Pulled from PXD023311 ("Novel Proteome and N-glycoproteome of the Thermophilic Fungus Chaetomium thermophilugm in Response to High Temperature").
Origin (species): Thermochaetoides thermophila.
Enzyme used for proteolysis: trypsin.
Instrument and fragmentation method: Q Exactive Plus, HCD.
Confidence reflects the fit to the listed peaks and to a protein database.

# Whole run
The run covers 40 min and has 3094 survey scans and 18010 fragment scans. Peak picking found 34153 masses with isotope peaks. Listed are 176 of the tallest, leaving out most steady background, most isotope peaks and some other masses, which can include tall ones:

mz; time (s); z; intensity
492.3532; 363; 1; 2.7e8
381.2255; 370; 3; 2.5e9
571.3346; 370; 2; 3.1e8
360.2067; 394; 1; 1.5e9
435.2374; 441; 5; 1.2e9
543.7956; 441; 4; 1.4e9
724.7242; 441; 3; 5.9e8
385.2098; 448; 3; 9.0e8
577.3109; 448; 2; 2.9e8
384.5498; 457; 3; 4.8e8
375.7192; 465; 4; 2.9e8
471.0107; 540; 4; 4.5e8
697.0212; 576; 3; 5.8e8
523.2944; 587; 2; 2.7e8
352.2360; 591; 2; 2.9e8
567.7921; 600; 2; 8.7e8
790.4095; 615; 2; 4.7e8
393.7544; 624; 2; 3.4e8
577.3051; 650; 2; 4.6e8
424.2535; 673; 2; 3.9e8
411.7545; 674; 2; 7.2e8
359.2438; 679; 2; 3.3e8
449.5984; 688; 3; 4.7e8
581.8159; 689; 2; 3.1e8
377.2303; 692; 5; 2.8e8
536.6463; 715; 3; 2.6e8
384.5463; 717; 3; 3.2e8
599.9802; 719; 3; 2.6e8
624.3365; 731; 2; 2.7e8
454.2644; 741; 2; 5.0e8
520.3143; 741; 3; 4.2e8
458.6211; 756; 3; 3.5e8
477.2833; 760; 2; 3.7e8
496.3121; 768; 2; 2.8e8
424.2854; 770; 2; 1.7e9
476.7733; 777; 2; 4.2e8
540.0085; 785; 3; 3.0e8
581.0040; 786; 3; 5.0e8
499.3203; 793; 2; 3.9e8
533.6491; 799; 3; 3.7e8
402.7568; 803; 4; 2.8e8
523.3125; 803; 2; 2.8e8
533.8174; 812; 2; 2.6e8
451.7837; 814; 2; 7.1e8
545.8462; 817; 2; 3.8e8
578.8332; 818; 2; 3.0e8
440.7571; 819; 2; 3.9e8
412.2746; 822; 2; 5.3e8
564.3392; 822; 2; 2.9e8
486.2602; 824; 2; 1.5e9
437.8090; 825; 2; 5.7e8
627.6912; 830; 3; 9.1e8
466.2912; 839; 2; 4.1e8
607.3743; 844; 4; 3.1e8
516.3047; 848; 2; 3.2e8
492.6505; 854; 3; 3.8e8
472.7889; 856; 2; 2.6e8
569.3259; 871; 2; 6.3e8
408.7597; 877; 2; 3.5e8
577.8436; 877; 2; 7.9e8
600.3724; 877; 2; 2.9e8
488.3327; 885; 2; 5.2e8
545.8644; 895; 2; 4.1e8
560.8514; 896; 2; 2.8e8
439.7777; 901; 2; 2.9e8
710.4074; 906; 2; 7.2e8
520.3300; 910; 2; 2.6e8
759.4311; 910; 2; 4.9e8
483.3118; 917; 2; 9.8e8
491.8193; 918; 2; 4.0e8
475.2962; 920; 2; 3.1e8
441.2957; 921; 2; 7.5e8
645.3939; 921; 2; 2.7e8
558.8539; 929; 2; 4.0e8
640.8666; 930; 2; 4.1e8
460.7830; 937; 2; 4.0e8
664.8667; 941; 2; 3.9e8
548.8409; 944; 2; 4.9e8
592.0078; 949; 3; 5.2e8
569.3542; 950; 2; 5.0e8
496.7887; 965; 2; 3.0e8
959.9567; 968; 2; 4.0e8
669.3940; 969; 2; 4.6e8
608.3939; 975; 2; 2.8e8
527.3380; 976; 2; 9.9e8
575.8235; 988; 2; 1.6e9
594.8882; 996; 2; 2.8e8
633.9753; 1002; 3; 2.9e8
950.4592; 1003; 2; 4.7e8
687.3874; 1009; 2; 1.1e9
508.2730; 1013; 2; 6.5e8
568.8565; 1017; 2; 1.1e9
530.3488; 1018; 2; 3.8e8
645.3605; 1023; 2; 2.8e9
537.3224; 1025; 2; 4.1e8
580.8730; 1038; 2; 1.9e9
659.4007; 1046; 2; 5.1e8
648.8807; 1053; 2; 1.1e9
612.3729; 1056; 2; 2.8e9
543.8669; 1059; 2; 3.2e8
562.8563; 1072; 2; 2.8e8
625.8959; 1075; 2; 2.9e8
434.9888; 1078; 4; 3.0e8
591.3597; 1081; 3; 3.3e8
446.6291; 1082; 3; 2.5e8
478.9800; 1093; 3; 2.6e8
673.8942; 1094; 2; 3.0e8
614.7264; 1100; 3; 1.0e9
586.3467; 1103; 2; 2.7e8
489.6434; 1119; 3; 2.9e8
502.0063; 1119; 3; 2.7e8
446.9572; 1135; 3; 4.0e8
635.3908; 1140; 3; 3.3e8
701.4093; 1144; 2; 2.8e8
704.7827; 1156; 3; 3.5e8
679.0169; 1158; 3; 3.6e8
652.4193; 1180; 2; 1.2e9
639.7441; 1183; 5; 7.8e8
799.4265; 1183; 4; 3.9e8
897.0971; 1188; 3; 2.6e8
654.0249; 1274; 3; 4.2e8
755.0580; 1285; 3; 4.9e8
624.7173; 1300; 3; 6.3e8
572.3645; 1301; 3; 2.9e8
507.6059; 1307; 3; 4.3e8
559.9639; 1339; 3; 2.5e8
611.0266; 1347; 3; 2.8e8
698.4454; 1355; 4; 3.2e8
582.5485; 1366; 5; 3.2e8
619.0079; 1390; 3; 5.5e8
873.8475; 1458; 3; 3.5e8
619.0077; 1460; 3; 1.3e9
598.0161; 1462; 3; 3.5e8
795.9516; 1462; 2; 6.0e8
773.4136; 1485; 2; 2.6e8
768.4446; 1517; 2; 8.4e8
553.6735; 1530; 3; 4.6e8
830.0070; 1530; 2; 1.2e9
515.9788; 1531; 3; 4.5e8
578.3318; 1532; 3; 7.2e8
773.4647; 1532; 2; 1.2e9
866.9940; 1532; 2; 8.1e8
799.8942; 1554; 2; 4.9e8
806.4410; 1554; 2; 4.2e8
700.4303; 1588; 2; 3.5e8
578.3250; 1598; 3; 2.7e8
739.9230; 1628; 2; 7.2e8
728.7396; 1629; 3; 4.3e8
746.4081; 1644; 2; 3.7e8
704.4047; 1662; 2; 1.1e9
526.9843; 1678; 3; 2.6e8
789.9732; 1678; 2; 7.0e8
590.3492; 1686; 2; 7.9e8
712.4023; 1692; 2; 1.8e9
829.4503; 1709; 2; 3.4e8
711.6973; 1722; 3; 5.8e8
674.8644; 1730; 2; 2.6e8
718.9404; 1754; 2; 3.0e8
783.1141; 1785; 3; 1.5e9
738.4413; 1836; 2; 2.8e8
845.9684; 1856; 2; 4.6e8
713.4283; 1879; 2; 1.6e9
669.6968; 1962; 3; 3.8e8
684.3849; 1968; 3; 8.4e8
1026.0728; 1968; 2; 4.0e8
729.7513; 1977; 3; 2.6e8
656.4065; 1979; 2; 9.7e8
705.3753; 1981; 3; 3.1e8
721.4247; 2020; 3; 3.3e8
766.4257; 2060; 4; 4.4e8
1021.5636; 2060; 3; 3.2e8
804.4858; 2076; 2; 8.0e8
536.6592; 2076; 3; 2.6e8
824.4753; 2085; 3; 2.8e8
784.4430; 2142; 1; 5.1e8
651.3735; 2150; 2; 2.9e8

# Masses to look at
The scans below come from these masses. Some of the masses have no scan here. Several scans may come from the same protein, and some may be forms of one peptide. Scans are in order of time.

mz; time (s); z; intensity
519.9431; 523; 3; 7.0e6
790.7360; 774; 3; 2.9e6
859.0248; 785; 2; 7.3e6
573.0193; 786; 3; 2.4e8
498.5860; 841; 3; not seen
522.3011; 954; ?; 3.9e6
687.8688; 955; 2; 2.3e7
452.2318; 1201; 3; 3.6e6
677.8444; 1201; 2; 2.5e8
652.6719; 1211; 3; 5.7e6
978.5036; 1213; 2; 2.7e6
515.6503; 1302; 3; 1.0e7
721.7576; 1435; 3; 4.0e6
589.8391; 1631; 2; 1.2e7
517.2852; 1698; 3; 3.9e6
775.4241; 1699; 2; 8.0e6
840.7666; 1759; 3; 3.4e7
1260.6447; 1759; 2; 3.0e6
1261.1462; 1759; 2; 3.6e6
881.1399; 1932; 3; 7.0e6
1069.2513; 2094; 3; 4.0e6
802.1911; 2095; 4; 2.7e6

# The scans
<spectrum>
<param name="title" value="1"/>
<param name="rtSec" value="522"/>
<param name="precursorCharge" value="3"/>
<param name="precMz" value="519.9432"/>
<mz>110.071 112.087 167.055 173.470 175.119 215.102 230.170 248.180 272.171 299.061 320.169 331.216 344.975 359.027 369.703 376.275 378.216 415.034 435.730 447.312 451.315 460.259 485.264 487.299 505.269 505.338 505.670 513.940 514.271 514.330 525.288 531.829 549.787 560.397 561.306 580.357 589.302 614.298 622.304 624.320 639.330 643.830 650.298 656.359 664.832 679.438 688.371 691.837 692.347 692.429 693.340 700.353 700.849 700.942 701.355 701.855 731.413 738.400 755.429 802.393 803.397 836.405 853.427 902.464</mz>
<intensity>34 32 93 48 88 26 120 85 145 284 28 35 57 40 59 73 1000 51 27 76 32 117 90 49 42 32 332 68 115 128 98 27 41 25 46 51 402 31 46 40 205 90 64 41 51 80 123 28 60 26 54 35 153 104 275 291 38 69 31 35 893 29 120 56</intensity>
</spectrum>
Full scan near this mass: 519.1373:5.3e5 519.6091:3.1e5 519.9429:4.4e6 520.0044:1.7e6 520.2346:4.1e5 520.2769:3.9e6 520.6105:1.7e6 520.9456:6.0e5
Top candidate: (tmt)-TEEVDVNNRPR 99%
Source protein: Uncharacterized protein (CTHT_0054630, G0SBS6, Chaetomium thermophilum)
Assignments: 112.087 = immonium R-17; 175.119 = y_1; 215.102 = internal-VD; 230.170 = cleaved tag; 272.171 = y_2; 320.169 = y_5-17(2+); 331.216 = b_1; 369.703 = y_6-17(2+); 378.216 = y_6(2+); 435.730 = y_7(2+); 460.259 = b_2; 485.264 = y_8(2+); 513.940 = precursor-18(3+); 514.271 = precursor-17(3+); 525.288 = y_4-17; 549.787 = y_9(2+); 561.306 = a_3; 589.302 = b_3; 639.330 = y_5-17; 643.830 = b_9(2+); 656.359 = y_5; 688.371 = b_4; 738.400 = y_6-17; 755.429 = y_6; 803.397 = b_5; 853.427 = y_7-17; 902.464 = b_6

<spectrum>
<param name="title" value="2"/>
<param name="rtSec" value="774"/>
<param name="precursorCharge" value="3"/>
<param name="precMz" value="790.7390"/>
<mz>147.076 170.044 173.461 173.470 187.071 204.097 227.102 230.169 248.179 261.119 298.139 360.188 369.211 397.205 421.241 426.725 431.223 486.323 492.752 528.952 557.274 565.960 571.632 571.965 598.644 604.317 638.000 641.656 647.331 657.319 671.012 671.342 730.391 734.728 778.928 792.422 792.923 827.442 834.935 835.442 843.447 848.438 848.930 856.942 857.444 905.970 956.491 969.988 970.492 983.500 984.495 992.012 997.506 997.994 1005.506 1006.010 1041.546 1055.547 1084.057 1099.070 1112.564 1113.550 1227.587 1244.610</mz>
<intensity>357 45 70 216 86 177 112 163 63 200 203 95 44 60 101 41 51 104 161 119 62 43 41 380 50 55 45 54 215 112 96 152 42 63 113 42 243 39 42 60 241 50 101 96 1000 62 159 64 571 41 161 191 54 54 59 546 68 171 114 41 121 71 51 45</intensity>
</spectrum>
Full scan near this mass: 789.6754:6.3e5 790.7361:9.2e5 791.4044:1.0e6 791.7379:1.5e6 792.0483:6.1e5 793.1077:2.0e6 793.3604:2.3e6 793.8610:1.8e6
Top candidate: not identified

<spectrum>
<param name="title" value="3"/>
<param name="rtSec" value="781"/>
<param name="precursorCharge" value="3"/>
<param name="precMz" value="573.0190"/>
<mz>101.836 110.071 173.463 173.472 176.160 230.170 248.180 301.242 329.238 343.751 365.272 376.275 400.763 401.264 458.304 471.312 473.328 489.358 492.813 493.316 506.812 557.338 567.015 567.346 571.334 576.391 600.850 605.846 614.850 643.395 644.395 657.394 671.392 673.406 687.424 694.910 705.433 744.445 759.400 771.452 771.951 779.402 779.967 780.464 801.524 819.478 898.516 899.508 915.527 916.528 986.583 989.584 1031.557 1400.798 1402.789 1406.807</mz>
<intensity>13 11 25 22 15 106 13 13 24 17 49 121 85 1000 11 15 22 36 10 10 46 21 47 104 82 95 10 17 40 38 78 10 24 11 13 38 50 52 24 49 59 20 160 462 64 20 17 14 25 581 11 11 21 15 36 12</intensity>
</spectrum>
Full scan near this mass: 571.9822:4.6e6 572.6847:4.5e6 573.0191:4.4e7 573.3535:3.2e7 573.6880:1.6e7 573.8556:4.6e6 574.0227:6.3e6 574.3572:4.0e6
Top candidate: (tmt)-VK(tmt)DPNESIK(tmt) 99%
Source protein: Lactoylglutathione lyase (CTHT_0043200, G0SAR3, Chaetomium thermophilum)
Assignments: 230.170 = cleaved tag; 301.242 = a_1; 329.238 = b_1; 343.751 = b_2(2+); 376.275 = y_1; 401.264 = b_3(2+); 489.358 = y_2; 506.812 = b_5(2+); 567.015 = precursor-18(3+); 567.346 = precursor-17(3+); 571.334 = b_6(2+); 576.391 = y_3; 605.846 = b_7-18(2+); 614.850 = b_7(2+); 671.392 = b_8(2+); 687.424 = y_4-18; 694.910 = y_8(2+); 705.433 = y_4; 801.524 = b_3; 819.478 = y_5; 898.516 = y_6-18; 899.508 = y_6-17; 916.528 = y_6; 1031.557 = y_7

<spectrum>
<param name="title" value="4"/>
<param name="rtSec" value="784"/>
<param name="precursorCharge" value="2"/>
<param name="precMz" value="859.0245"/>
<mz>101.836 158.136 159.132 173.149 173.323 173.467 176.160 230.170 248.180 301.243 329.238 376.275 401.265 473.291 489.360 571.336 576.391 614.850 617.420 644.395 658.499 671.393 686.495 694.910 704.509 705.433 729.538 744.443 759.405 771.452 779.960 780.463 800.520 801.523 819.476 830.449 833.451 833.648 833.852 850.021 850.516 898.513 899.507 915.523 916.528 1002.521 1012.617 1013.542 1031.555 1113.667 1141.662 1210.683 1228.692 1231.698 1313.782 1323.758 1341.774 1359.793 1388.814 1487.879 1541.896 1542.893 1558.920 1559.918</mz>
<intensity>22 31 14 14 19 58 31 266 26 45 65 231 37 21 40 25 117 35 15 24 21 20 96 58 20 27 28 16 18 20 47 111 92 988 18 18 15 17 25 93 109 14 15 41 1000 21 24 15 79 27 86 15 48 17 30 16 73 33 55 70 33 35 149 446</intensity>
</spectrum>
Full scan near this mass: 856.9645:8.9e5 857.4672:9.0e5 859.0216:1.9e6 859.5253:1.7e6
The same neutral mass as scan 3, at another charge and at about the same time. Shared peaks include that scan's y_1, y_2, y_3, y_4, y_5, y_6, y_7 and y_8(2+).
Top candidate: (tmt)-VK(tmt)DPNESIK(tmt) 99%
Source protein: Lactoylglutathione lyase (CTHT_0043200, G0SAR3, Chaetomium thermophilum)
Assignments: 230.170 = cleaved tag; 301.243 = a_1; 329.238 = b_1; 376.275 = y_1; 473.291 = internal-K(tmt)D; 489.360 = y_2; 571.336 = b_6(2+); 576.391 = y_3; 614.850 = b_7(2+); 658.499 = a_2; 671.393 = b_8(2+); 686.495 = b_2; 694.910 = y_8(2+); 705.433 = y_4; 801.523 = b_3; 819.476 = y_5; 850.021 = precursor-18(2+); 850.516 = precursor-17(2+); 898.513 = y_6-18; 899.507 = y_6-17; 916.528 = y_6; 1012.617 = b_5; 1013.542 = y_7-18; 1031.555 = y_7; 1113.667 = a_6; 1141.662 = b_6; 1210.683 = b_7-18; 1228.692 = b_7; 1313.782 = a_8; 1323.758 = b_8-18; 1341.774 = b_8; 1388.814 = y_8

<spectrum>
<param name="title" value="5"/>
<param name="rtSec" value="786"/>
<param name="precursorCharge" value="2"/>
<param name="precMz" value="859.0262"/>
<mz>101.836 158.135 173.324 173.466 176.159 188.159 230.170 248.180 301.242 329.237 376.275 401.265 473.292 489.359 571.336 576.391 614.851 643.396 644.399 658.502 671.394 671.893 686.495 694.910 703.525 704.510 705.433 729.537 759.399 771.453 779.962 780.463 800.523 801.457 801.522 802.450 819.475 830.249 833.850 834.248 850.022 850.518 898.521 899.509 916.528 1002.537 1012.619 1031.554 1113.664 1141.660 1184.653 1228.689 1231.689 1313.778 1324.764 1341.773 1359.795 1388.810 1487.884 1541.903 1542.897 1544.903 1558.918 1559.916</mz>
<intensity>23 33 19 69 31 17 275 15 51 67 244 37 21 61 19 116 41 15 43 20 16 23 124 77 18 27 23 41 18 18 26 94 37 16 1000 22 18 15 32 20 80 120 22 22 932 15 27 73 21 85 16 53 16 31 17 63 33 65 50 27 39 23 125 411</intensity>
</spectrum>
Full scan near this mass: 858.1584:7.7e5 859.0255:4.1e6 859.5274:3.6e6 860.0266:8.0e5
The same neutral mass as scan 3, in a different charge state and at about the same time. The peaks in common include scan 3's y_1, y_2, y_3, y_4, y_5, y_6, y_7 and y_8(2+).
Top candidate: (tmt)-VK(tmt)DPNESIK(tmt) 99%
Source protein: Lactoylglutathione lyase (CTHT_0043200, G0SAR3, Chaetomium thermophilum)
Assignments: 230.170 = cleaved tag; 301.242 = a_1; 329.237 = b_1; 376.275 = y_1; 473.292 = internal-K(tmt)D; 489.359 = y_2; 571.336 = b_6(2+); 576.391 = y_3; 614.851 = b_7(2+); 658.502 = a_2; 671.394 = b_8(2+); 671.893 = b_8(2+) iso1; 686.495 = b_2; 694.910 = y_8(2+); 705.433 = y_4; 801.522 = b_3; 802.450 = y_5-17; 819.475 = y_5; 850.022 = precursor-18(2+); 850.518 = precursor-17(2+); 898.521 = y_6-18; 899.509 = y_6-17; 916.528 = y_6; 1012.619 = b_5; 1031.554 = y_7; 1113.664 = a_6; 1141.660 = b_6; 1228.689 = b_7; 1313.778 = a_8; 1341.773 = b_8; 1388.810 = y_8

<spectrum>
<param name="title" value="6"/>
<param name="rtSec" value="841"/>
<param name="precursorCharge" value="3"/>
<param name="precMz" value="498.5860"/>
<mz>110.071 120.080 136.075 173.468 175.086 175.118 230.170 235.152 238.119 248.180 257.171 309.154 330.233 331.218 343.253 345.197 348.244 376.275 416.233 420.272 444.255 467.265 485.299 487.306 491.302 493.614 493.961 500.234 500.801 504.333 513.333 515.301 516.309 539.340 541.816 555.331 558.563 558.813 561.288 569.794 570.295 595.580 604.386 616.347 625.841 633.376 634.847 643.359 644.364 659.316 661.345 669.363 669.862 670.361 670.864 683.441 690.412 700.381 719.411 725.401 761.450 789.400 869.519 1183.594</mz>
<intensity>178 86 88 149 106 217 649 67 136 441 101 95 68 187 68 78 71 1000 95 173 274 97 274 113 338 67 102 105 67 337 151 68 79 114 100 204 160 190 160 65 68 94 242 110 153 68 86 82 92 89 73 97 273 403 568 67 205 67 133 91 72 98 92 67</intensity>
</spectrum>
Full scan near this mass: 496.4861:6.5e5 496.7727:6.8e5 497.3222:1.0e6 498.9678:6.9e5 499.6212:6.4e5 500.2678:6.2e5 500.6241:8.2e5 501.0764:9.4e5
Top candidate: unknown

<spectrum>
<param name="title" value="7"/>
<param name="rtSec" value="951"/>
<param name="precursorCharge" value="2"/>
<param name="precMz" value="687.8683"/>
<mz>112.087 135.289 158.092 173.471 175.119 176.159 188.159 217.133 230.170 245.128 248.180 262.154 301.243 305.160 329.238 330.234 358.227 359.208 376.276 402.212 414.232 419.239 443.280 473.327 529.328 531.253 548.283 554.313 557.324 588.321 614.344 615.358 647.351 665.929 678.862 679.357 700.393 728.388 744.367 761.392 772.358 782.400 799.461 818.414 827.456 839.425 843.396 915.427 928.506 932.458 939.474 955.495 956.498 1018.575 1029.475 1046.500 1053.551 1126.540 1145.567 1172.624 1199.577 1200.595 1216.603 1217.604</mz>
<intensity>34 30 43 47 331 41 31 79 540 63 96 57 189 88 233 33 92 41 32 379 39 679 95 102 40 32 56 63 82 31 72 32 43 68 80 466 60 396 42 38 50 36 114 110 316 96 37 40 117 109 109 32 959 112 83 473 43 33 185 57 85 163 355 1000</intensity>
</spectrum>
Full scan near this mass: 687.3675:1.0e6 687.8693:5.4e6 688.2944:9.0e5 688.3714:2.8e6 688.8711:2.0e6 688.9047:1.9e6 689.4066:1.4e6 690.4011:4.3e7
Top candidate: (tmt)-VNNGNVEPFR 99%
Source protein: Lactoylglutathione lyase (CTHT_0043200, G0SAR3, Chaetomium thermophilum)
Assignments: 112.087 = immonium R-17; 158.092 = y_1-17; 175.119 = y_1; 217.133 = internal-PF-28; 230.170 = cleaved tag; 245.128 = internal-PF; 301.243 = a_1; 305.160 = y_2-17; 329.238 = b_1; 402.212 = y_3-17; 419.239 = y_3; 443.280 = b_2; 529.328 = a_3; 531.253 = y_4-17; 548.283 = y_4; 557.324 = b_3; 614.344 = b_4; 647.351 = y_5; 678.862 = precursor-18(2+); 679.357 = precursor-17(2+); 700.393 = a_5; 728.388 = b_5; 744.367 = y_6-17; 761.392 = y_6; 799.461 = a_6; 818.414 = y_7; 827.456 = b_6; 915.427 = y_8-17; 928.506 = a_7; 932.458 = y_8; 939.474 = b_7-17; 956.498 = b_7; 1029.475 = y_9-17; 1046.500 = y_9; 1053.551 = b_8

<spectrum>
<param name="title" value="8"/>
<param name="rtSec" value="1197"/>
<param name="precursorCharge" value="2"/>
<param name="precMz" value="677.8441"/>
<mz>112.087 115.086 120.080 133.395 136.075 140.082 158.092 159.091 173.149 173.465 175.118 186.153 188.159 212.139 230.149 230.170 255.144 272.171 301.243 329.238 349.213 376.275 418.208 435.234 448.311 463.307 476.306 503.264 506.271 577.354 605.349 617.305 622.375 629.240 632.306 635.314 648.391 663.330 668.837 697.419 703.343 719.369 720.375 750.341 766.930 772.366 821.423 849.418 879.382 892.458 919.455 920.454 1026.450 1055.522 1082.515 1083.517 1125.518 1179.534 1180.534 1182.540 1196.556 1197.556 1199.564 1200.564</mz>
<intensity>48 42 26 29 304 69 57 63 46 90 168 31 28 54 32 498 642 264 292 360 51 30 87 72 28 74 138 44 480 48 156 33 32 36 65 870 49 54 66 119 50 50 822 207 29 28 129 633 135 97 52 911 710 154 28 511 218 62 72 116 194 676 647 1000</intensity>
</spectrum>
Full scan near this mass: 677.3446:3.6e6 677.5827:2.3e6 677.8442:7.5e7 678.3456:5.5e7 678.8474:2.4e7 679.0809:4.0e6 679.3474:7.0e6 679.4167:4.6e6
Top candidate: (tmt)-VFEDEAYPR 99%
Source protein: 5-methyltetrahydropteroyltriglutamate--homocysteine S-methyltransferase (CTHT_0023250, G0S4R4, Chaetomium thermophilum)
Assignments: 112.087 = immonium R-17; 120.080 = immonium F; 136.075 = immonium Y; 158.092 = y_1-17; 175.118 = y_1; 230.170 = cleaved tag; 255.144 = y_2-17; 272.171 = y_2; 301.243 = a_1; 329.238 = b_1; 418.208 = y_3-17; 435.234 = y_3; 448.311 = a_2; 476.306 = b_2; 506.271 = y_4; 577.354 = a_3; 605.349 = b_3; 617.305 = y_5-18; 635.314 = y_5; 668.837 = precursor-18(2+); 720.375 = b_4; 750.341 = y_6; 821.423 = a_5; 849.418 = b_5; 879.382 = y_7; 892.458 = a_6; 920.454 = b_6; 1026.450 = y_8; 1055.522 = a_7; 1083.517 = b_7

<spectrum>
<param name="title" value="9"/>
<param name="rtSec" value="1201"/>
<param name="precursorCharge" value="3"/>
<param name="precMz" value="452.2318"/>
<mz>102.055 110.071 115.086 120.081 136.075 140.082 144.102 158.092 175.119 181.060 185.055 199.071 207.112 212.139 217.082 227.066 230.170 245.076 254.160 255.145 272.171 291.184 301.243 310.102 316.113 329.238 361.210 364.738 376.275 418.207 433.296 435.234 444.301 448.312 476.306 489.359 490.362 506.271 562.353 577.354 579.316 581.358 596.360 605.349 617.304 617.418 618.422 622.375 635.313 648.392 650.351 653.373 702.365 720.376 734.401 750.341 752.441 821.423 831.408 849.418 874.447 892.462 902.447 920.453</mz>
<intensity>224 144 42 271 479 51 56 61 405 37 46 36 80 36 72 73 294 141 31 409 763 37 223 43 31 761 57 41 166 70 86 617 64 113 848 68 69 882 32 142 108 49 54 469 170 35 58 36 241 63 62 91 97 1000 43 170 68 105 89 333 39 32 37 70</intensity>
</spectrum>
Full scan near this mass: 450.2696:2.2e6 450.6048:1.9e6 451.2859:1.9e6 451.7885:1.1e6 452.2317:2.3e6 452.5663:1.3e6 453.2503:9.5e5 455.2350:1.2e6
The same neutral mass as scan 8, at another charge and at about the same time. Shared peaks include scan 8's b_5, b_6, y_1, y_2, y_3, y_4, y_5 and y_6.
Top candidate: (tmt)-VFEDEAYPR 99%
Source protein: 5-methyltetrahydropteroyltriglutamate--homocysteine S-methyltransferase (CTHT_0023250, G0S4R4, Chaetomium thermophilum)
Assignments: 102.055 = immonium E; 120.081 = immonium F; 136.075 = immonium Y; 158.092 = y_1-17; 175.119 = y_1; 217.082 = internal-ED-28; 227.066 = internal-ED-18; 230.170 = cleaved tag; 245.076 = internal-ED; 254.160 = y_2-18; 255.145 = y_2-17; 272.171 = y_2; 301.243 = a_1; 316.113 = internal-DEA; 329.238 = b_1; 418.207 = y_3-17; 435.234 = y_3; 448.312 = a_2; 476.306 = b_2; 506.271 = y_4; 577.354 = a_3; 605.349 = b_3; 617.304 = y_5-18; 635.313 = y_5; 702.365 = b_4-18; 720.376 = b_4; 750.341 = y_6; 821.423 = a_5; 831.408 = b_5-18; 849.418 = b_5; 892.462 = a_6; 902.447 = b_6-18; 920.453 = b_6

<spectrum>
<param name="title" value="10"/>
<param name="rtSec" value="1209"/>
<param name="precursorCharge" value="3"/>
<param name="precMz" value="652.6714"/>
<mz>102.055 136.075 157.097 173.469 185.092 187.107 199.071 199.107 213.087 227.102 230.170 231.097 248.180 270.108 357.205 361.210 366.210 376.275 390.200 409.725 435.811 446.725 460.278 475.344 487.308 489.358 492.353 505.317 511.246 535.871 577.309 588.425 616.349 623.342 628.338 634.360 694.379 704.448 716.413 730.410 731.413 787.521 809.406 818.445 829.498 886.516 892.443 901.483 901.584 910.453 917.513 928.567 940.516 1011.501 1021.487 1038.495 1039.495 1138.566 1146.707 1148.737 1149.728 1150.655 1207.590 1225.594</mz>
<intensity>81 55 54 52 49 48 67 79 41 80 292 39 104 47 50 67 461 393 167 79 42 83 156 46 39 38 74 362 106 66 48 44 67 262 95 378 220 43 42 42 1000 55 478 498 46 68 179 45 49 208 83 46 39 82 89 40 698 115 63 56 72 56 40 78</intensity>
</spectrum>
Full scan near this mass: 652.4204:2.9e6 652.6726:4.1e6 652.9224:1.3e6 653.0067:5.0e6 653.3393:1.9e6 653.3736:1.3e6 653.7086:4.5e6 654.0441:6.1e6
Top candidate: (tmt)-MVYADTEVSPEEK(tmt) 99%
Source protein: Zinc finger domain-containing protein (CTHT_0018200, G0S2R6, Chaetomium thermophilum)
Assignments: 102.055 = immonium E; 136.075 = immonium Y; 157.097 = internal-SP-28; 185.092 = internal-SP; 187.107 = internal-VS; 199.107 = internal-PE-28; 213.087 = internal-TE-18; 227.102 = internal-PE; 230.170 = cleaved tag; 231.097 = internal-TE; 357.205 = y_4-18(2+); 361.210 = b_1; 366.210 = y_4(2+); 376.275 = y_1; 409.725 = y_5(2+); 460.278 = b_2; 487.308 = y_2-18; 505.317 = y_2; 616.349 = y_3-18; 623.342 = b_3; 634.360 = y_3; 694.379 = b_4; 731.413 = y_4; 809.406 = b_5; 818.445 = y_5; 892.443 = b_6-18; 910.453 = b_6; 917.513 = y_6; 1011.501 = a_7; 1021.487 = b_7-18; 1039.495 = b_7; 1138.566 = b_8; 1207.590 = b_9-18; 1225.594 = b_9
Probably mixed in: (tmt)-STVAQLVK(tmt) (2+, m/z 652.42): 475.344 = y_2; 588.425 = y_3; 716.413 = b_5; 787.521 = y_5; 829.498 = b_6; 928.567 = b_7

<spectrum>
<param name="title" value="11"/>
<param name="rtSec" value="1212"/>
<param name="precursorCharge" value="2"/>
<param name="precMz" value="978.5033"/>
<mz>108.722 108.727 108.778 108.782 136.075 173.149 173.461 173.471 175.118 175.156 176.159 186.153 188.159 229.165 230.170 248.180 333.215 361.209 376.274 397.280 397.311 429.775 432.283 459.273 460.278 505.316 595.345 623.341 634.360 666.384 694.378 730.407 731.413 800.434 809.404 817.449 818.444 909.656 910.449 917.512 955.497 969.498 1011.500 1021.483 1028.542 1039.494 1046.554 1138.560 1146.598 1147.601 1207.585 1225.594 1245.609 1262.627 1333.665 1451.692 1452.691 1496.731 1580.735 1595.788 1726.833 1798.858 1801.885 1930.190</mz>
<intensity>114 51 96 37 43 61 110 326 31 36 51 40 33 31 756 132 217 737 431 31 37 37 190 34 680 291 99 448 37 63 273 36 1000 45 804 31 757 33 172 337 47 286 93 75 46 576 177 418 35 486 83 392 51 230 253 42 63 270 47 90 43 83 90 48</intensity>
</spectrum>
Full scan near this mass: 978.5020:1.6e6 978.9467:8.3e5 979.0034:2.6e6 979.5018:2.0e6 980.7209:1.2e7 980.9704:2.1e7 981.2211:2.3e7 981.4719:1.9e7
The same neutral mass as scan 10, at another charge and at about the same time. The peaks in common include scan 10's b_8, b_9, y_1, y_2, y_3, y_4, y_5 and y_6.
Top candidate: (tmt)-MVYADTEVSPEEK(tmt) 99%
Source protein: Zinc finger domain-containing protein (CTHT_0018200, G0S2R6, Chaetomium thermophilum)
Assignments: 136.075 = immonium Y; 230.170 = cleaved tag; 333.215 = a_1; 361.209 = b_1; 376.274 = y_1; 432.283 = a_2; 460.278 = b_2; 505.316 = y_2; 595.345 = a_3; 623.341 = b_3; 634.360 = y_3; 666.384 = a_4; 694.378 = b_4; 731.413 = y_4; 800.434 = y_5-18; 809.404 = b_5; 818.444 = y_5; 910.449 = b_6; 917.512 = y_6; 969.498 = precursor-18(2+); 1011.500 = a_7; 1021.483 = b_7-18; 1028.542 = y_7-18; 1039.494 = b_7; 1046.554 = y_7; 1138.560 = b_8; 1147.601 = y_8; 1207.585 = b_9-18; 1225.594 = b_9; 1245.609 = y_9-17; 1262.627 = y_9; 1333.665 = y_10; 1451.692 = b_11; 1452.691 = b_11 iso1; 1496.731 = y_11; 1580.735 = b_12; 1595.788 = y_12

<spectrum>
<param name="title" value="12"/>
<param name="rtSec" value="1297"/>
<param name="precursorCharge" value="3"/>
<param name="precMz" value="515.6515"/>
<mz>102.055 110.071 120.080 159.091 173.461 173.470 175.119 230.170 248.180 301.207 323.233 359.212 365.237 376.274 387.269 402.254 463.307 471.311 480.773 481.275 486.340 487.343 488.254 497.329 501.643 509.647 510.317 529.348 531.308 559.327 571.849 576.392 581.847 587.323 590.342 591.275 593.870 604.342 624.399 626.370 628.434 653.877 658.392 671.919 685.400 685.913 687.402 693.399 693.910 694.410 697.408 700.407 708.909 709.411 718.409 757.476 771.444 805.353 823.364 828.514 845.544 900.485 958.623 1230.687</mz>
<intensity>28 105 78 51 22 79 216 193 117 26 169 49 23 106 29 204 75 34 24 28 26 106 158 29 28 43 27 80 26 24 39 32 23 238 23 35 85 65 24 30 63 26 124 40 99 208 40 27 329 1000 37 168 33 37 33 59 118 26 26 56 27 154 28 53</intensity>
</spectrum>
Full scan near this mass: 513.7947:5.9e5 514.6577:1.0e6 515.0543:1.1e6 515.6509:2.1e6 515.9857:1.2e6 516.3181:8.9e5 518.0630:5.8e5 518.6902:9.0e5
Top candidate: (tmt)-EEVLAELK(tmt)R 99%
Source protein: RmlD-like substrate binding domain-containing protein (CTHT_0047820, G0SAU5, Chaetomium thermophilum)
Assignments: 102.055 = immonium E; 175.119 = y_1; 230.170 = cleaved tag; 323.233 = y_3(2+); 359.212 = b_1; 488.254 = b_2; 509.647 = precursor-18(3+); 529.348 = y_7(2+); 559.327 = a_3; 587.323 = b_3; 593.870 = y_8(2+); 628.434 = y_3-17; 685.913 = b_8(2+); 700.407 = b_4; 757.476 = y_4-17; 771.444 = b_5; 828.514 = y_5-17; 845.544 = y_5; 900.485 = b_6; 958.623 = y_6

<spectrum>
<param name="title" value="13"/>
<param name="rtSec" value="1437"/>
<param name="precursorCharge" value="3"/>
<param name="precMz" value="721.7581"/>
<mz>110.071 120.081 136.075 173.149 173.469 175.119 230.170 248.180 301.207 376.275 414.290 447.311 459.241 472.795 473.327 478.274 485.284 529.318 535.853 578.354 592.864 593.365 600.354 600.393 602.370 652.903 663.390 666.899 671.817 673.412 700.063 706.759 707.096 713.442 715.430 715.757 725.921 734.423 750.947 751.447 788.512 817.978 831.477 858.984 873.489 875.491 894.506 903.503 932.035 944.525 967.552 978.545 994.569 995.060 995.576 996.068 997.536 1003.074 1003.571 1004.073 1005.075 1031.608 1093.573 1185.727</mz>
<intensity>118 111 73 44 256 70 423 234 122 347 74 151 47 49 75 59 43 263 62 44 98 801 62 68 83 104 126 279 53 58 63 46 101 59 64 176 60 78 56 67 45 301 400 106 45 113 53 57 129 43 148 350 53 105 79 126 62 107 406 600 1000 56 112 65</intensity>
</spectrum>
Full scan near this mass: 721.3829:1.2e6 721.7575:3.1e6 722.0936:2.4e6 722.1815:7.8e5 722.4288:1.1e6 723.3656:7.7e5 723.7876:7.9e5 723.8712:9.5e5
Top candidate: (tmt)-AIDAIK(tmt)DFPASEAK(tmt) 99%
Source protein: Hexaprenyl pyrophosphate synthetase-like protein (CTHT_0016730, G0S2C3, Chaetomium thermophilum)
Assignments: 120.081 = immonium F; 230.170 = cleaved tag; 301.207 = b_1; 376.275 = y_1; 414.290 = b_2; 447.311 = y_2; 529.318 = b_3; 535.853 = b_6(2+); 593.365 = b_7(2+); 600.354 = b_4; 663.390 = y_4; 666.899 = b_8(2+); 713.442 = b_5; 715.430 = b_9(2+); 715.757 = precursor-18(3+); 725.921 = y_9(2+); 734.423 = y_5; 750.947 = b_10(2+); 751.447 = b_10(2+) iso1; 817.978 = y_11(2+); 831.477 = y_6; 858.984 = b_12(2+); 875.491 = y_12(2+); 894.506 = b_13(2+); 932.035 = y_13(2+); 978.545 = y_7; 1093.573 = y_8; 1185.727 = b_7

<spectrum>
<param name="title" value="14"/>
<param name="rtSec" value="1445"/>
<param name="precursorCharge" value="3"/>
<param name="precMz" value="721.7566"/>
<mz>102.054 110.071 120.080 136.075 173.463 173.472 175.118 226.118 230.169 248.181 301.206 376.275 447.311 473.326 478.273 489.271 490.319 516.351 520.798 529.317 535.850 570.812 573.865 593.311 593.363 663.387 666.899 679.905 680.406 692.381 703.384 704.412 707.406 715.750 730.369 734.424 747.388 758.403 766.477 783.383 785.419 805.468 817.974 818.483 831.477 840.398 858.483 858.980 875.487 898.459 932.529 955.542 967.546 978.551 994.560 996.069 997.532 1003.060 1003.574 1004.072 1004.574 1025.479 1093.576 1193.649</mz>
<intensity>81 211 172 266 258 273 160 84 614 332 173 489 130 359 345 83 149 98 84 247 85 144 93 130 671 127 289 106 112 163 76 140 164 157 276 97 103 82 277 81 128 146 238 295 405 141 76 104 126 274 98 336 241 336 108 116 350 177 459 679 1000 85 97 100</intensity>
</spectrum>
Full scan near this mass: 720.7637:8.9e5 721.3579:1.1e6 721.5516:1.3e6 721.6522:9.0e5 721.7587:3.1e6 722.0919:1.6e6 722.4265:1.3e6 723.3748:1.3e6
Same precursor as scan 13 and at about the same time. Recurring here: that scan's y_2, y_4, y_5, y_6, y_7, y_8, y_11(2+) and y_12(2+).
Top candidate: (tmt)-AIDAIK(tmt)DFPASEAK(tmt) 99%
Source protein: Hexaprenyl pyrophosphate synthetase-like protein (CTHT_0016730, G0S2C3, Chaetomium thermophilum)
Assignments: 102.054 = immonium E; 120.080 = immonium F; 230.169 = cleaved tag; 301.206 = b_1; 376.275 = y_1; 447.311 = y_2; 529.317 = b_3; 535.850 = b_6(2+); 593.363 = b_7(2+); 663.387 = y_4; 666.899 = b_8(2+); 715.750 = precursor-18(3+); 734.424 = y_5; 817.974 = y_11(2+); 818.483 = y_11(2+) iso1; 831.477 = y_6; 858.980 = b_12(2+); 875.487 = y_12(2+); 978.551 = y_7; 1093.576 = y_8

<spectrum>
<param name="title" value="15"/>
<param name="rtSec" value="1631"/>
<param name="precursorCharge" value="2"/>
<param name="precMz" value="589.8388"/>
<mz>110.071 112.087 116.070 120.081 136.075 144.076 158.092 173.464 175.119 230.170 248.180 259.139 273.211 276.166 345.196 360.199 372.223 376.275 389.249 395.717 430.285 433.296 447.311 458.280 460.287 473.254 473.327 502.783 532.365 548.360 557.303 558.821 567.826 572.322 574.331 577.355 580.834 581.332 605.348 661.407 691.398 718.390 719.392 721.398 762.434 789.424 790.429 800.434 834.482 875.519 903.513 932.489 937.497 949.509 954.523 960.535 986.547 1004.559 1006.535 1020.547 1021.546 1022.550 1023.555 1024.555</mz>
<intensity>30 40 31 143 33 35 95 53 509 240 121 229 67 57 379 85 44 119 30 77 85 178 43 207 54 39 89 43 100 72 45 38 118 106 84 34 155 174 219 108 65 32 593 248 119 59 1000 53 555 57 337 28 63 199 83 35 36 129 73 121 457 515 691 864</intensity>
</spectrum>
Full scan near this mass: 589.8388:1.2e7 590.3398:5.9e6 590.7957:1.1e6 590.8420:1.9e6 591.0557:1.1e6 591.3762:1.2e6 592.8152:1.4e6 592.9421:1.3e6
Top candidate: (tmt)-DIFNALTR 99%
Source protein: Putative transcription factor involved in RNA polymerase II transcription regulation (CTHT_0004120, G0RZT5, Chaetomium thermophilum)
Assignments: 112.087 = immonium R-17; 120.081 = immonium F; 158.092 = y_1-17; 175.119 = y_1; 230.170 = cleaved tag; 259.139 = y_2-17; 276.166 = y_2; 345.196 = b_1; 372.223 = y_3-17; 389.249 = y_3; 430.285 = a_2; 458.280 = b_2; 460.287 = y_4; 557.303 = y_5-17; 574.331 = y_5; 577.355 = a_3; 580.834 = precursor-18(2+); 581.332 = precursor-17(2+); 605.348 = b_3; 691.398 = a_4; 719.392 = b_4; 721.398 = y_6; 762.434 = a_5; 790.429 = b_5; 834.482 = y_7; 875.519 = a_6; 903.513 = b_6; 986.547 = b_7-18; 1004.559 = b_7

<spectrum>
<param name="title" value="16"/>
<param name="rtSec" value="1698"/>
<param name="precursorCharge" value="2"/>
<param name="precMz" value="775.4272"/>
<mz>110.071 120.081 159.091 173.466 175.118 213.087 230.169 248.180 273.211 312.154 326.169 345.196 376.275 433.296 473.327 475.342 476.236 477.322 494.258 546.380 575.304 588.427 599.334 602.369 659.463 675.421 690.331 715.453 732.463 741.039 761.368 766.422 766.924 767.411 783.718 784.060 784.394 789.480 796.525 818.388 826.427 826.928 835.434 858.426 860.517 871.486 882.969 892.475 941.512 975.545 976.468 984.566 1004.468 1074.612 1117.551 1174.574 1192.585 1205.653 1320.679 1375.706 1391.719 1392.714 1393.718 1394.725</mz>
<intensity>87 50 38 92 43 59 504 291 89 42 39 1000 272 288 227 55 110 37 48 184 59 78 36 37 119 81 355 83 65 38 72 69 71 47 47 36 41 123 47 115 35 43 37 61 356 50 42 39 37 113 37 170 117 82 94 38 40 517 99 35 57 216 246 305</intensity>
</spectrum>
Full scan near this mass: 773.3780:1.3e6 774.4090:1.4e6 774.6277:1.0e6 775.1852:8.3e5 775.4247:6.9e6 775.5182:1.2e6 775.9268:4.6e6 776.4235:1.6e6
Top candidate: (tmt)-N(deam)MVDAGWLGK(tmt) 99%
Source protein: 3-hydroxybutyryl-CoA dehydrogenase-like protein (CTHT_0029120, G0S824, Chaetomium thermophilum)
Assignments: 159.091 = immonium W; 230.169 = cleaved tag; 345.196 = b_1; 376.275 = y_1; 433.296 = y_2; 476.236 = b_2; 546.380 = y_3; 575.304 = b_3; 690.331 = b_4; 732.463 = y_4; 761.368 = b_5; 766.422 = precursor-18(2+); 766.924 = precursor-18(2+) iso1; 789.480 = y_5; 818.388 = b_6; 860.517 = y_6; 975.545 = y_7; 976.468 = a_7; 1004.468 = b_7; 1074.612 = y_8; 1117.551 = b_8; 1174.574 = b_9; 1205.653 = y_9

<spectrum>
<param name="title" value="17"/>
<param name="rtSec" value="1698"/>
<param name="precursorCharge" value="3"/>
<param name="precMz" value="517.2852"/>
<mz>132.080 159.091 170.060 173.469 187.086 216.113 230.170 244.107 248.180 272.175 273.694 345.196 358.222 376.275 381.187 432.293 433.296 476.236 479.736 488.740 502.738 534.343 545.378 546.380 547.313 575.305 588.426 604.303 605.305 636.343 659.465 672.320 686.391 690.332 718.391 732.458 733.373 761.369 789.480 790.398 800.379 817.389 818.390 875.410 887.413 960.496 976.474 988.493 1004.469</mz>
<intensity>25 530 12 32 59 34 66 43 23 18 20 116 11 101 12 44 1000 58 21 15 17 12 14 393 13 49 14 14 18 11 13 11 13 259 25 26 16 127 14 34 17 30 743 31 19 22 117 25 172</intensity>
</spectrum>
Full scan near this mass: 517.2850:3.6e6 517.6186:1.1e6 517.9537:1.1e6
The same neutral mass as scan 16, in a different charge state and at about the same time. The peaks in common include that scan's b_5, b_6, b_7, y_1, y_2, y_3, y_4 and y_5.
Top candidate: (tmt)-N(deam)MVDAGWLGK(tmt) 99%
Source protein: 3-hydroxybutyryl-CoA dehydrogenase-like protein (CTHT_0029120, G0S824, Chaetomium thermophilum)
Assignments: 159.091 = immonium W; 216.113 = internal-GW-28; 230.170 = cleaved tag; 244.107 = internal-GW; 273.694 = y_3(2+); 345.196 = b_1; 358.222 = y_4-17(2+); 376.275 = y_1; 433.296 = y_2; 476.236 = b_2; 546.380 = y_3; 547.313 = a_3; 575.305 = b_3; 672.320 = b_4-18; 690.332 = b_4; 732.458 = y_4; 733.373 = a_5; 761.369 = b_5; 789.480 = y_5; 790.398 = a_6; 800.379 = b_6-18; 818.390 = b_6; 976.474 = a_7; 1004.469 = b_7

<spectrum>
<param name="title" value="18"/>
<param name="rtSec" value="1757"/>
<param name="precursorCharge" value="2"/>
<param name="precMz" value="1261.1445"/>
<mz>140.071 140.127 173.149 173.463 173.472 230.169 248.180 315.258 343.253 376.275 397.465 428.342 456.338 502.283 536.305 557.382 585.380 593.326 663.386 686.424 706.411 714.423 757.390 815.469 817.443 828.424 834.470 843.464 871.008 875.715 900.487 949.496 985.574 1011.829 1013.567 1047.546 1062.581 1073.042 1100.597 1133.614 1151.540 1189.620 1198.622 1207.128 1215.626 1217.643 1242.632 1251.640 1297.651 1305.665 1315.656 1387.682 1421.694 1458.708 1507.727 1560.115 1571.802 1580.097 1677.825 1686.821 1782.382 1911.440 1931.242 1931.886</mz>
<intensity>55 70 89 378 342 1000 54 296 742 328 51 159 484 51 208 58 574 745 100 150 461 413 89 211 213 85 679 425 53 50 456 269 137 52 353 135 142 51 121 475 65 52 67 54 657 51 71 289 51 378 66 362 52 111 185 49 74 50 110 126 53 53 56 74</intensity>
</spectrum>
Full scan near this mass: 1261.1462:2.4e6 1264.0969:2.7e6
Top candidate: (tmt)-LIEEEGLSDGDALDQLGC(cam)K(tmt) picked at isotope +1 99%
Source protein: DNA-directed RNA polymerases I, II, and III subunit RPABC5 (CTHT_0058280, G0SCS7, Chaetomium thermophilum)
Assignments: 230.169 = cleaved tag; 315.258 = a_1; 343.253 = b_1; 376.275 = y_1; 428.342 = a_2; 456.338 = b_2; 536.305 = y_2; 557.382 = a_3; 585.380 = b_3; 593.326 = y_3; 686.424 = a_4; 706.411 = y_4; 714.423 = b_4; 815.469 = a_5; 817.443 = y_5-17; 834.470 = y_5; 843.464 = b_5; 900.487 = b_6; 949.496 = y_6; 985.574 = a_7; 1013.567 = b_7; 1062.581 = y_7; 1100.597 = b_8; 1133.614 = y_8; 1215.626 = b_9; 1251.640 = precursor-18(2+); 1305.665 = y_10; 1387.682 = b_11; 1458.708 = b_12; 1507.727 = y_12; 1571.802 = b_13; 1677.825 = y_14; 1686.821 = b_14

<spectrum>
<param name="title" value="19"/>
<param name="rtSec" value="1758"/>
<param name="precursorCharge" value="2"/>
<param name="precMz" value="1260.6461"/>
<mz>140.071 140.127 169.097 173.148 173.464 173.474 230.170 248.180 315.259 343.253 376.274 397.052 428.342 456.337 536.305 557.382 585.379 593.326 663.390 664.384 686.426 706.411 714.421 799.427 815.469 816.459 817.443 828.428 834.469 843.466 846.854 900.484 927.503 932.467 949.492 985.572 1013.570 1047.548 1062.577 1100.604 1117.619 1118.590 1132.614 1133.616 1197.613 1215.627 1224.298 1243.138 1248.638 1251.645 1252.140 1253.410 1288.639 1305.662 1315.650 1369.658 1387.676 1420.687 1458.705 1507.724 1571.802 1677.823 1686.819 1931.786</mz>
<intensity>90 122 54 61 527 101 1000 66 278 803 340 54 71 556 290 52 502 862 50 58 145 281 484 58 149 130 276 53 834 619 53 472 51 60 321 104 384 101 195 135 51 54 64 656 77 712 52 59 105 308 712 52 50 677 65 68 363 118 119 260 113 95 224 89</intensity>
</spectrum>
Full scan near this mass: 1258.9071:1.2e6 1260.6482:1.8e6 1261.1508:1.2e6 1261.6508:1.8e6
Top candidate: (tmt)-LIEEEGLSDGDALDQLGC(cam)K(tmt) 99%
Source protein: DNA-directed RNA polymerases I, II, and III subunit RPABC5 (CTHT_0058280, G0SCS7, Chaetomium thermophilum)
Assignments: 230.170 = cleaved tag; 315.259 = a_1; 343.253 = b_1; 376.274 = y_1; 428.342 = a_2; 456.337 = b_2; 536.305 = y_2; 557.382 = a_3; 585.379 = b_3; 593.326 = y_3; 686.426 = a_4; 706.411 = y_4; 714.421 = b_4; 815.469 = a_5; 817.443 = y_5-17; 834.469 = y_5; 843.466 = b_5; 900.484 = b_6; 932.467 = y_6-17; 949.492 = y_6; 985.572 = a_7; 1013.570 = b_7; 1062.577 = y_7; 1100.604 = b_8; 1133.616 = y_8; 1197.613 = b_9-18; 1215.627 = b_9; 1248.638 = y_9; 1251.645 = precursor-18(2+); 1252.140 = precursor-17(2+); 1288.639 = y_10-17; 1305.662 = y_10; 1369.658 = b_11-18; 1387.676 = b_11; 1420.687 = y_11; 1458.705 = b_12; 1507.724 = y_12; 1571.802 = b_13; 1677.823 = y_14; 1686.819 = b_14

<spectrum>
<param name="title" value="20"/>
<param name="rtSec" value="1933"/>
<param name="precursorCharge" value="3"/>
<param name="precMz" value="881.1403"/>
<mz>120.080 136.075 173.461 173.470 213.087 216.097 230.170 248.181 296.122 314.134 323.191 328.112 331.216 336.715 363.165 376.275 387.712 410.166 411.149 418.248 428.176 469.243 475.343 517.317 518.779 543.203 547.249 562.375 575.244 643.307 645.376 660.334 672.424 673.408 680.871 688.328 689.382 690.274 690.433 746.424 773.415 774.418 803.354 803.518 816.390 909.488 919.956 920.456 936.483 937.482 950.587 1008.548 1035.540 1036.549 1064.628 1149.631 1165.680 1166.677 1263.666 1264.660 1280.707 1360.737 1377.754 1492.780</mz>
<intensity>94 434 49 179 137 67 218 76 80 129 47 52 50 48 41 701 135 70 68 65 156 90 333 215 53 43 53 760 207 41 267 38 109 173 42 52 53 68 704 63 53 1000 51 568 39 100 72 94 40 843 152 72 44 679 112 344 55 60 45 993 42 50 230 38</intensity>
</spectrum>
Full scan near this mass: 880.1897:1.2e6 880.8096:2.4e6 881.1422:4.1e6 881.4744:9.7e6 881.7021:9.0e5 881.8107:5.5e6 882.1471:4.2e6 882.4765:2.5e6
Top candidate: (tmt)-TSVQEYVLDPDTNFLQSVK(tmt) 99%
Source protein: Putative transcription factor involved in RNA polymerase II transcription regulation (CTHT_0004120, G0RZT5, Chaetomium thermophilum)
Assignments: 120.080 = immonium F; 136.075 = immonium Y; 213.087 = internal-DP; 216.097 = internal-TN; 230.170 = cleaved tag; 296.122 = internal-PDT-18; 314.134 = internal-PDT; 328.112 = internal-DPD; 331.216 = b_1; 336.715 = y_4-18(2+); 363.165 = internal-TNF; 376.275 = y_1; 418.248 = b_2; 428.176 = internal-PDTN; 475.343 = y_2; 517.317 = b_3; 562.375 = y_3; 575.244 = internal-PDTNF; 645.376 = b_4; 672.424 = y_4-18; 673.408 = y_4-17; 680.871 = y_10-17(2+); 688.328 = internal-PDTNFL; 689.382 = y_10(2+); 690.433 = y_4; 746.424 = a_5; 774.418 = b_5; 803.518 = y_5; 909.488 = a_6; 920.456 = b_6-17; 937.482 = b_6; 950.587 = y_6; 1008.548 = a_7; 1036.549 = b_7; 1064.628 = y_7; 1149.631 = b_8; 1165.680 = y_8; 1166.677 = y_8 iso1; 1263.666 = y_9-17; 1264.660 = b_9; 1280.707 = y_9; 1360.737 = y_10-17; 1377.754 = y_10; 1492.780 = y_11

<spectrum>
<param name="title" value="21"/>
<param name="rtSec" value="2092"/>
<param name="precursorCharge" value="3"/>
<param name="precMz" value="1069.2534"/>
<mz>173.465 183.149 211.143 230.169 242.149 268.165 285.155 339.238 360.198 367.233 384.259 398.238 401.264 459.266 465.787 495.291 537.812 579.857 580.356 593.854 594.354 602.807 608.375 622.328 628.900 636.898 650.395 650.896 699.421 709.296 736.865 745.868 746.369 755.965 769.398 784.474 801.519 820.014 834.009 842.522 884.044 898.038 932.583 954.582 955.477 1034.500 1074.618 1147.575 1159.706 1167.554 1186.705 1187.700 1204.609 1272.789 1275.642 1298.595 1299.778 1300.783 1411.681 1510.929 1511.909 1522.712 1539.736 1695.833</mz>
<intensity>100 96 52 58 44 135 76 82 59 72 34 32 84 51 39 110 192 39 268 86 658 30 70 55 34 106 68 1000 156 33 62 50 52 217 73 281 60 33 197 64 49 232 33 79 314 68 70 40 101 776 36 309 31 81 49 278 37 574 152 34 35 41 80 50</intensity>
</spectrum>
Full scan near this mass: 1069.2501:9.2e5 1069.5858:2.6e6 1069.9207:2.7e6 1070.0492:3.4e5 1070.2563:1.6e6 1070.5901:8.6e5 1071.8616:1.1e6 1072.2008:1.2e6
Top candidate: (tmt)-VK(tmt)DESGLLPIGVQLMPDWFYVGQR 99%
Source protein: Large ribosomal subunit protein uL3m (CTHT_0002530, G0RZD0, Chaetomium thermophilum)
Assignments: 183.149 = internal-LP-28; 211.143 = internal-LP; 230.169 = cleaved tag; 242.149 = internal-QL; 268.165 = internal-PIG; 285.155 = internal-GVQ; 360.198 = y_3; 367.233 = internal-PIGV; 398.238 = internal-IGVQ; 401.264 = b_3(2+); 459.266 = y_4; 465.787 = b_4(2+); 495.291 = internal-PIGVQ; 537.812 = b_6(2+); 594.354 = b_7(2+); 608.375 = internal-PIGVQL; 622.328 = y_5; 650.896 = b_8(2+); 699.421 = b_9(2+); 709.296 = internal-PDWFY; 755.965 = b_10(2+); 769.398 = y_6; 784.474 = b_11(2+); 801.519 = b_3; 834.009 = b_12(2+); 898.038 = b_13(2+); 954.582 = b_14(2+); 955.477 = y_7; 1074.618 = b_6; 1159.706 = a_7; 1167.554 = y_9; 1187.700 = b_7; 1272.789 = a_8; 1298.595 = y_10; 1300.783 = b_8; 1411.681 = y_11; 1510.929 = b_10; 1522.712 = y_12-17; 1539.736 = y_12; 1695.833 = y_14

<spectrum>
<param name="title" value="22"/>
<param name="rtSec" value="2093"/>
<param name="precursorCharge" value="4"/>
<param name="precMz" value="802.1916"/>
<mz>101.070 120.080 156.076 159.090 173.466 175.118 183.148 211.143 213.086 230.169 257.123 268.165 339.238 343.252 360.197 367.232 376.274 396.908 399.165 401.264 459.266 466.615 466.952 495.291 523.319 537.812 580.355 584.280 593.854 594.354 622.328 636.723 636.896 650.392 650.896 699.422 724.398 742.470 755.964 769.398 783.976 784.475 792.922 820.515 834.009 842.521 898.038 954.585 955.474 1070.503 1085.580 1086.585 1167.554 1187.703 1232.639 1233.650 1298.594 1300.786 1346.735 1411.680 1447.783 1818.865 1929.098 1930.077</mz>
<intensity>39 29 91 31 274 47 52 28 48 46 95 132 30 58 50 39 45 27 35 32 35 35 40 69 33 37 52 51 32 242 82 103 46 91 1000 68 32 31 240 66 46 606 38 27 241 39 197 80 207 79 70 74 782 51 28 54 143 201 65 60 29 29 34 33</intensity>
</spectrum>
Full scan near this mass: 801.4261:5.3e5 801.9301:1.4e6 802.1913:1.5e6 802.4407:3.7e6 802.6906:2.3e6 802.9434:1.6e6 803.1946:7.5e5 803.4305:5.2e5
The same neutral mass as scan 21, at another charge and at about the same time. The peaks in common include scan 21's y_3, y_4, y_5, y_6, y_7, y_9, y_10 and y_11.
Top candidate: (tmt)-VK(tmt)DESGLLPIGVQLMPDWFYVGQR 99%
Source protein: Large ribosomal subunit protein uL3m (CTHT_0002530, G0RZD0, Chaetomium thermophilum)
Assignments: 101.070 = immonium Q; 120.080 = immonium F; 159.090 = immonium W; 175.118 = y_1; 183.148 = internal-LP-28; 211.143 = internal-LP; 213.086 = internal-PD; 230.169 = cleaved tag; 268.165 = internal-PIG; 360.197 = y_3; 367.232 = internal-PIGV; 399.165 = internal-PDW; 401.264 = b_3(2+); 459.266 = y_4; 495.291 = internal-PIGVQ; 537.812 = b_6(2+); 584.280 = y_9(2+); 594.354 = b_7(2+); 622.328 = y_5; 650.896 = b_8(2+); 699.422 = b_9(2+); 755.964 = b_10(2+); 769.398 = y_6; 784.475 = b_11(2+); 834.009 = b_12(2+); 898.038 = b_13(2+); 954.585 = b_14(2+); 955.474 = y_7; 1070.503 = y_8; 1167.554 = y_9; 1187.703 = b_7; 1298.594 = y_10; 1300.786 = b_8; 1411.680 = y_11

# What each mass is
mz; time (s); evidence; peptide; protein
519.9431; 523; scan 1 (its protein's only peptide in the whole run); (tmt)-TEEVDVNNRPR; Uncharacterized protein (G0SBS6) (rests on one peptide)
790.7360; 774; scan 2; unassigned; -
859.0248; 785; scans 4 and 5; (tmt)-VK(tmt)DPNESIK(tmt); Lactoylglutathione lyase (G0SAR3)
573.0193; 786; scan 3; (tmt)-VK(tmt)DPNESIK(tmt); Lactoylglutathione lyase (G0SAR3)
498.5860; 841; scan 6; unassigned; -
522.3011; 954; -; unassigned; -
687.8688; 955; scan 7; (tmt)-VNNGNVEPFR; Lactoylglutathione lyase (G0SAR3)
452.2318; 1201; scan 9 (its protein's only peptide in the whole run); (tmt)-VFEDEAYPR; 5-methyltetrahydropteroyltriglutamate--homocysteine S-methyltransferase (G0S4R4) (rests on one peptide)
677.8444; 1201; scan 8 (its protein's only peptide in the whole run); (tmt)-VFEDEAYPR; 5-methyltetrahydropteroyltriglutamate--homocysteine S-methyltransferase (G0S4R4) (rests on one peptide)
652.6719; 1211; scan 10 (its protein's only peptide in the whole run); (tmt)-MVYADTEVSPEEK(tmt); Zinc finger domain-containing protein (G0S2R6) (rests on one peptide)
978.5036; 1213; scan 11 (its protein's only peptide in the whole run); (tmt)-MVYADTEVSPEEK(tmt); Zinc finger domain-containing protein (G0S2R6) (rests on one peptide)
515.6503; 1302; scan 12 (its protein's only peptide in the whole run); (tmt)-EEVLAELK(tmt)R; RmlD-like substrate binding domain-containing protein (G0SAU5) (rests on one peptide)
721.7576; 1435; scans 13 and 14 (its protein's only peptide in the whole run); (tmt)-AIDAIK(tmt)DFPASEAK(tmt); Hexaprenyl pyrophosphate synthetase-like protein (G0S2C3) (rests on one peptide)
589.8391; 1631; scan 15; (tmt)-DIFNALTR; Putative transcription factor involved in RNA polymerase II transcription regulation (G0RZT5)
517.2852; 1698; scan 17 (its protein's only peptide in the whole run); (tmt)-N(deam)MVDAGWLGK(tmt); 3-hydroxybutyryl-CoA dehydrogenase-like protein (G0S824) (rests on one peptide)
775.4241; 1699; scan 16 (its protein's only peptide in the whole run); (tmt)-N(deam)MVDAGWLGK(tmt); 3-hydroxybutyryl-CoA dehydrogenase-like protein (G0S824) (rests on one peptide)
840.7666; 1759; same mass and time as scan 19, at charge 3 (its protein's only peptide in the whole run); (tmt)-LIEEEGLSDGDALDQLGC(cam)K(tmt); DNA-directed RNA polymerases I, II, and III subunit RPABC5 (G0SCS7) (rests on one peptide)
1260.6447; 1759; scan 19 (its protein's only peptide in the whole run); (tmt)-LIEEEGLSDGDALDQLGC(cam)K(tmt); DNA-directed RNA polymerases I, II, and III subunit RPABC5 (G0SCS7) (rests on one peptide)
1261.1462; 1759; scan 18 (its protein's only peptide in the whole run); (tmt)-LIEEEGLSDGDALDQLGC(cam)K(tmt) picked at isotope +1; DNA-directed RNA polymerases I, II, and III subunit RPABC5 (G0SCS7) (rests on one peptide)
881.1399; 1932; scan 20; (tmt)-TSVQEYVLDPDTNFLQSVK(tmt); Putative transcription factor involved in RNA polymerase II transcription regulation (G0RZT5)
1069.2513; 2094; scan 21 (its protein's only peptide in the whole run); (tmt)-VK(tmt)DESGLLPIGVQLMPDWFYVGQR; Large ribosomal subunit protein uL3m (G0RZD0) (rests on one peptide)
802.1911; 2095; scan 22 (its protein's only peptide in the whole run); (tmt)-VK(tmt)DESGLLPIGVQLMPDWFYVGQR; Large ribosomal subunit protein uL3m (G0RZD0) (rests on one peptide)

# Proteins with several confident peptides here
- Scans 3, 4, 5 and 7: 2 peptides of Lactoylglutathione lyase (CTHT_0043200, G0SAR3, Chaetomium thermophilum). These scans cover residues 19-27 and 89-98 of its 325 residues.
- Scans 15 and 20: 2 peptides of Putative transcription factor involved in RNA polymerase II transcription regulation (CTHT_0004120, G0RZT5, Chaetomium thermophilum). These scans cover residues 230-248 and 267-274 of its 437 residues.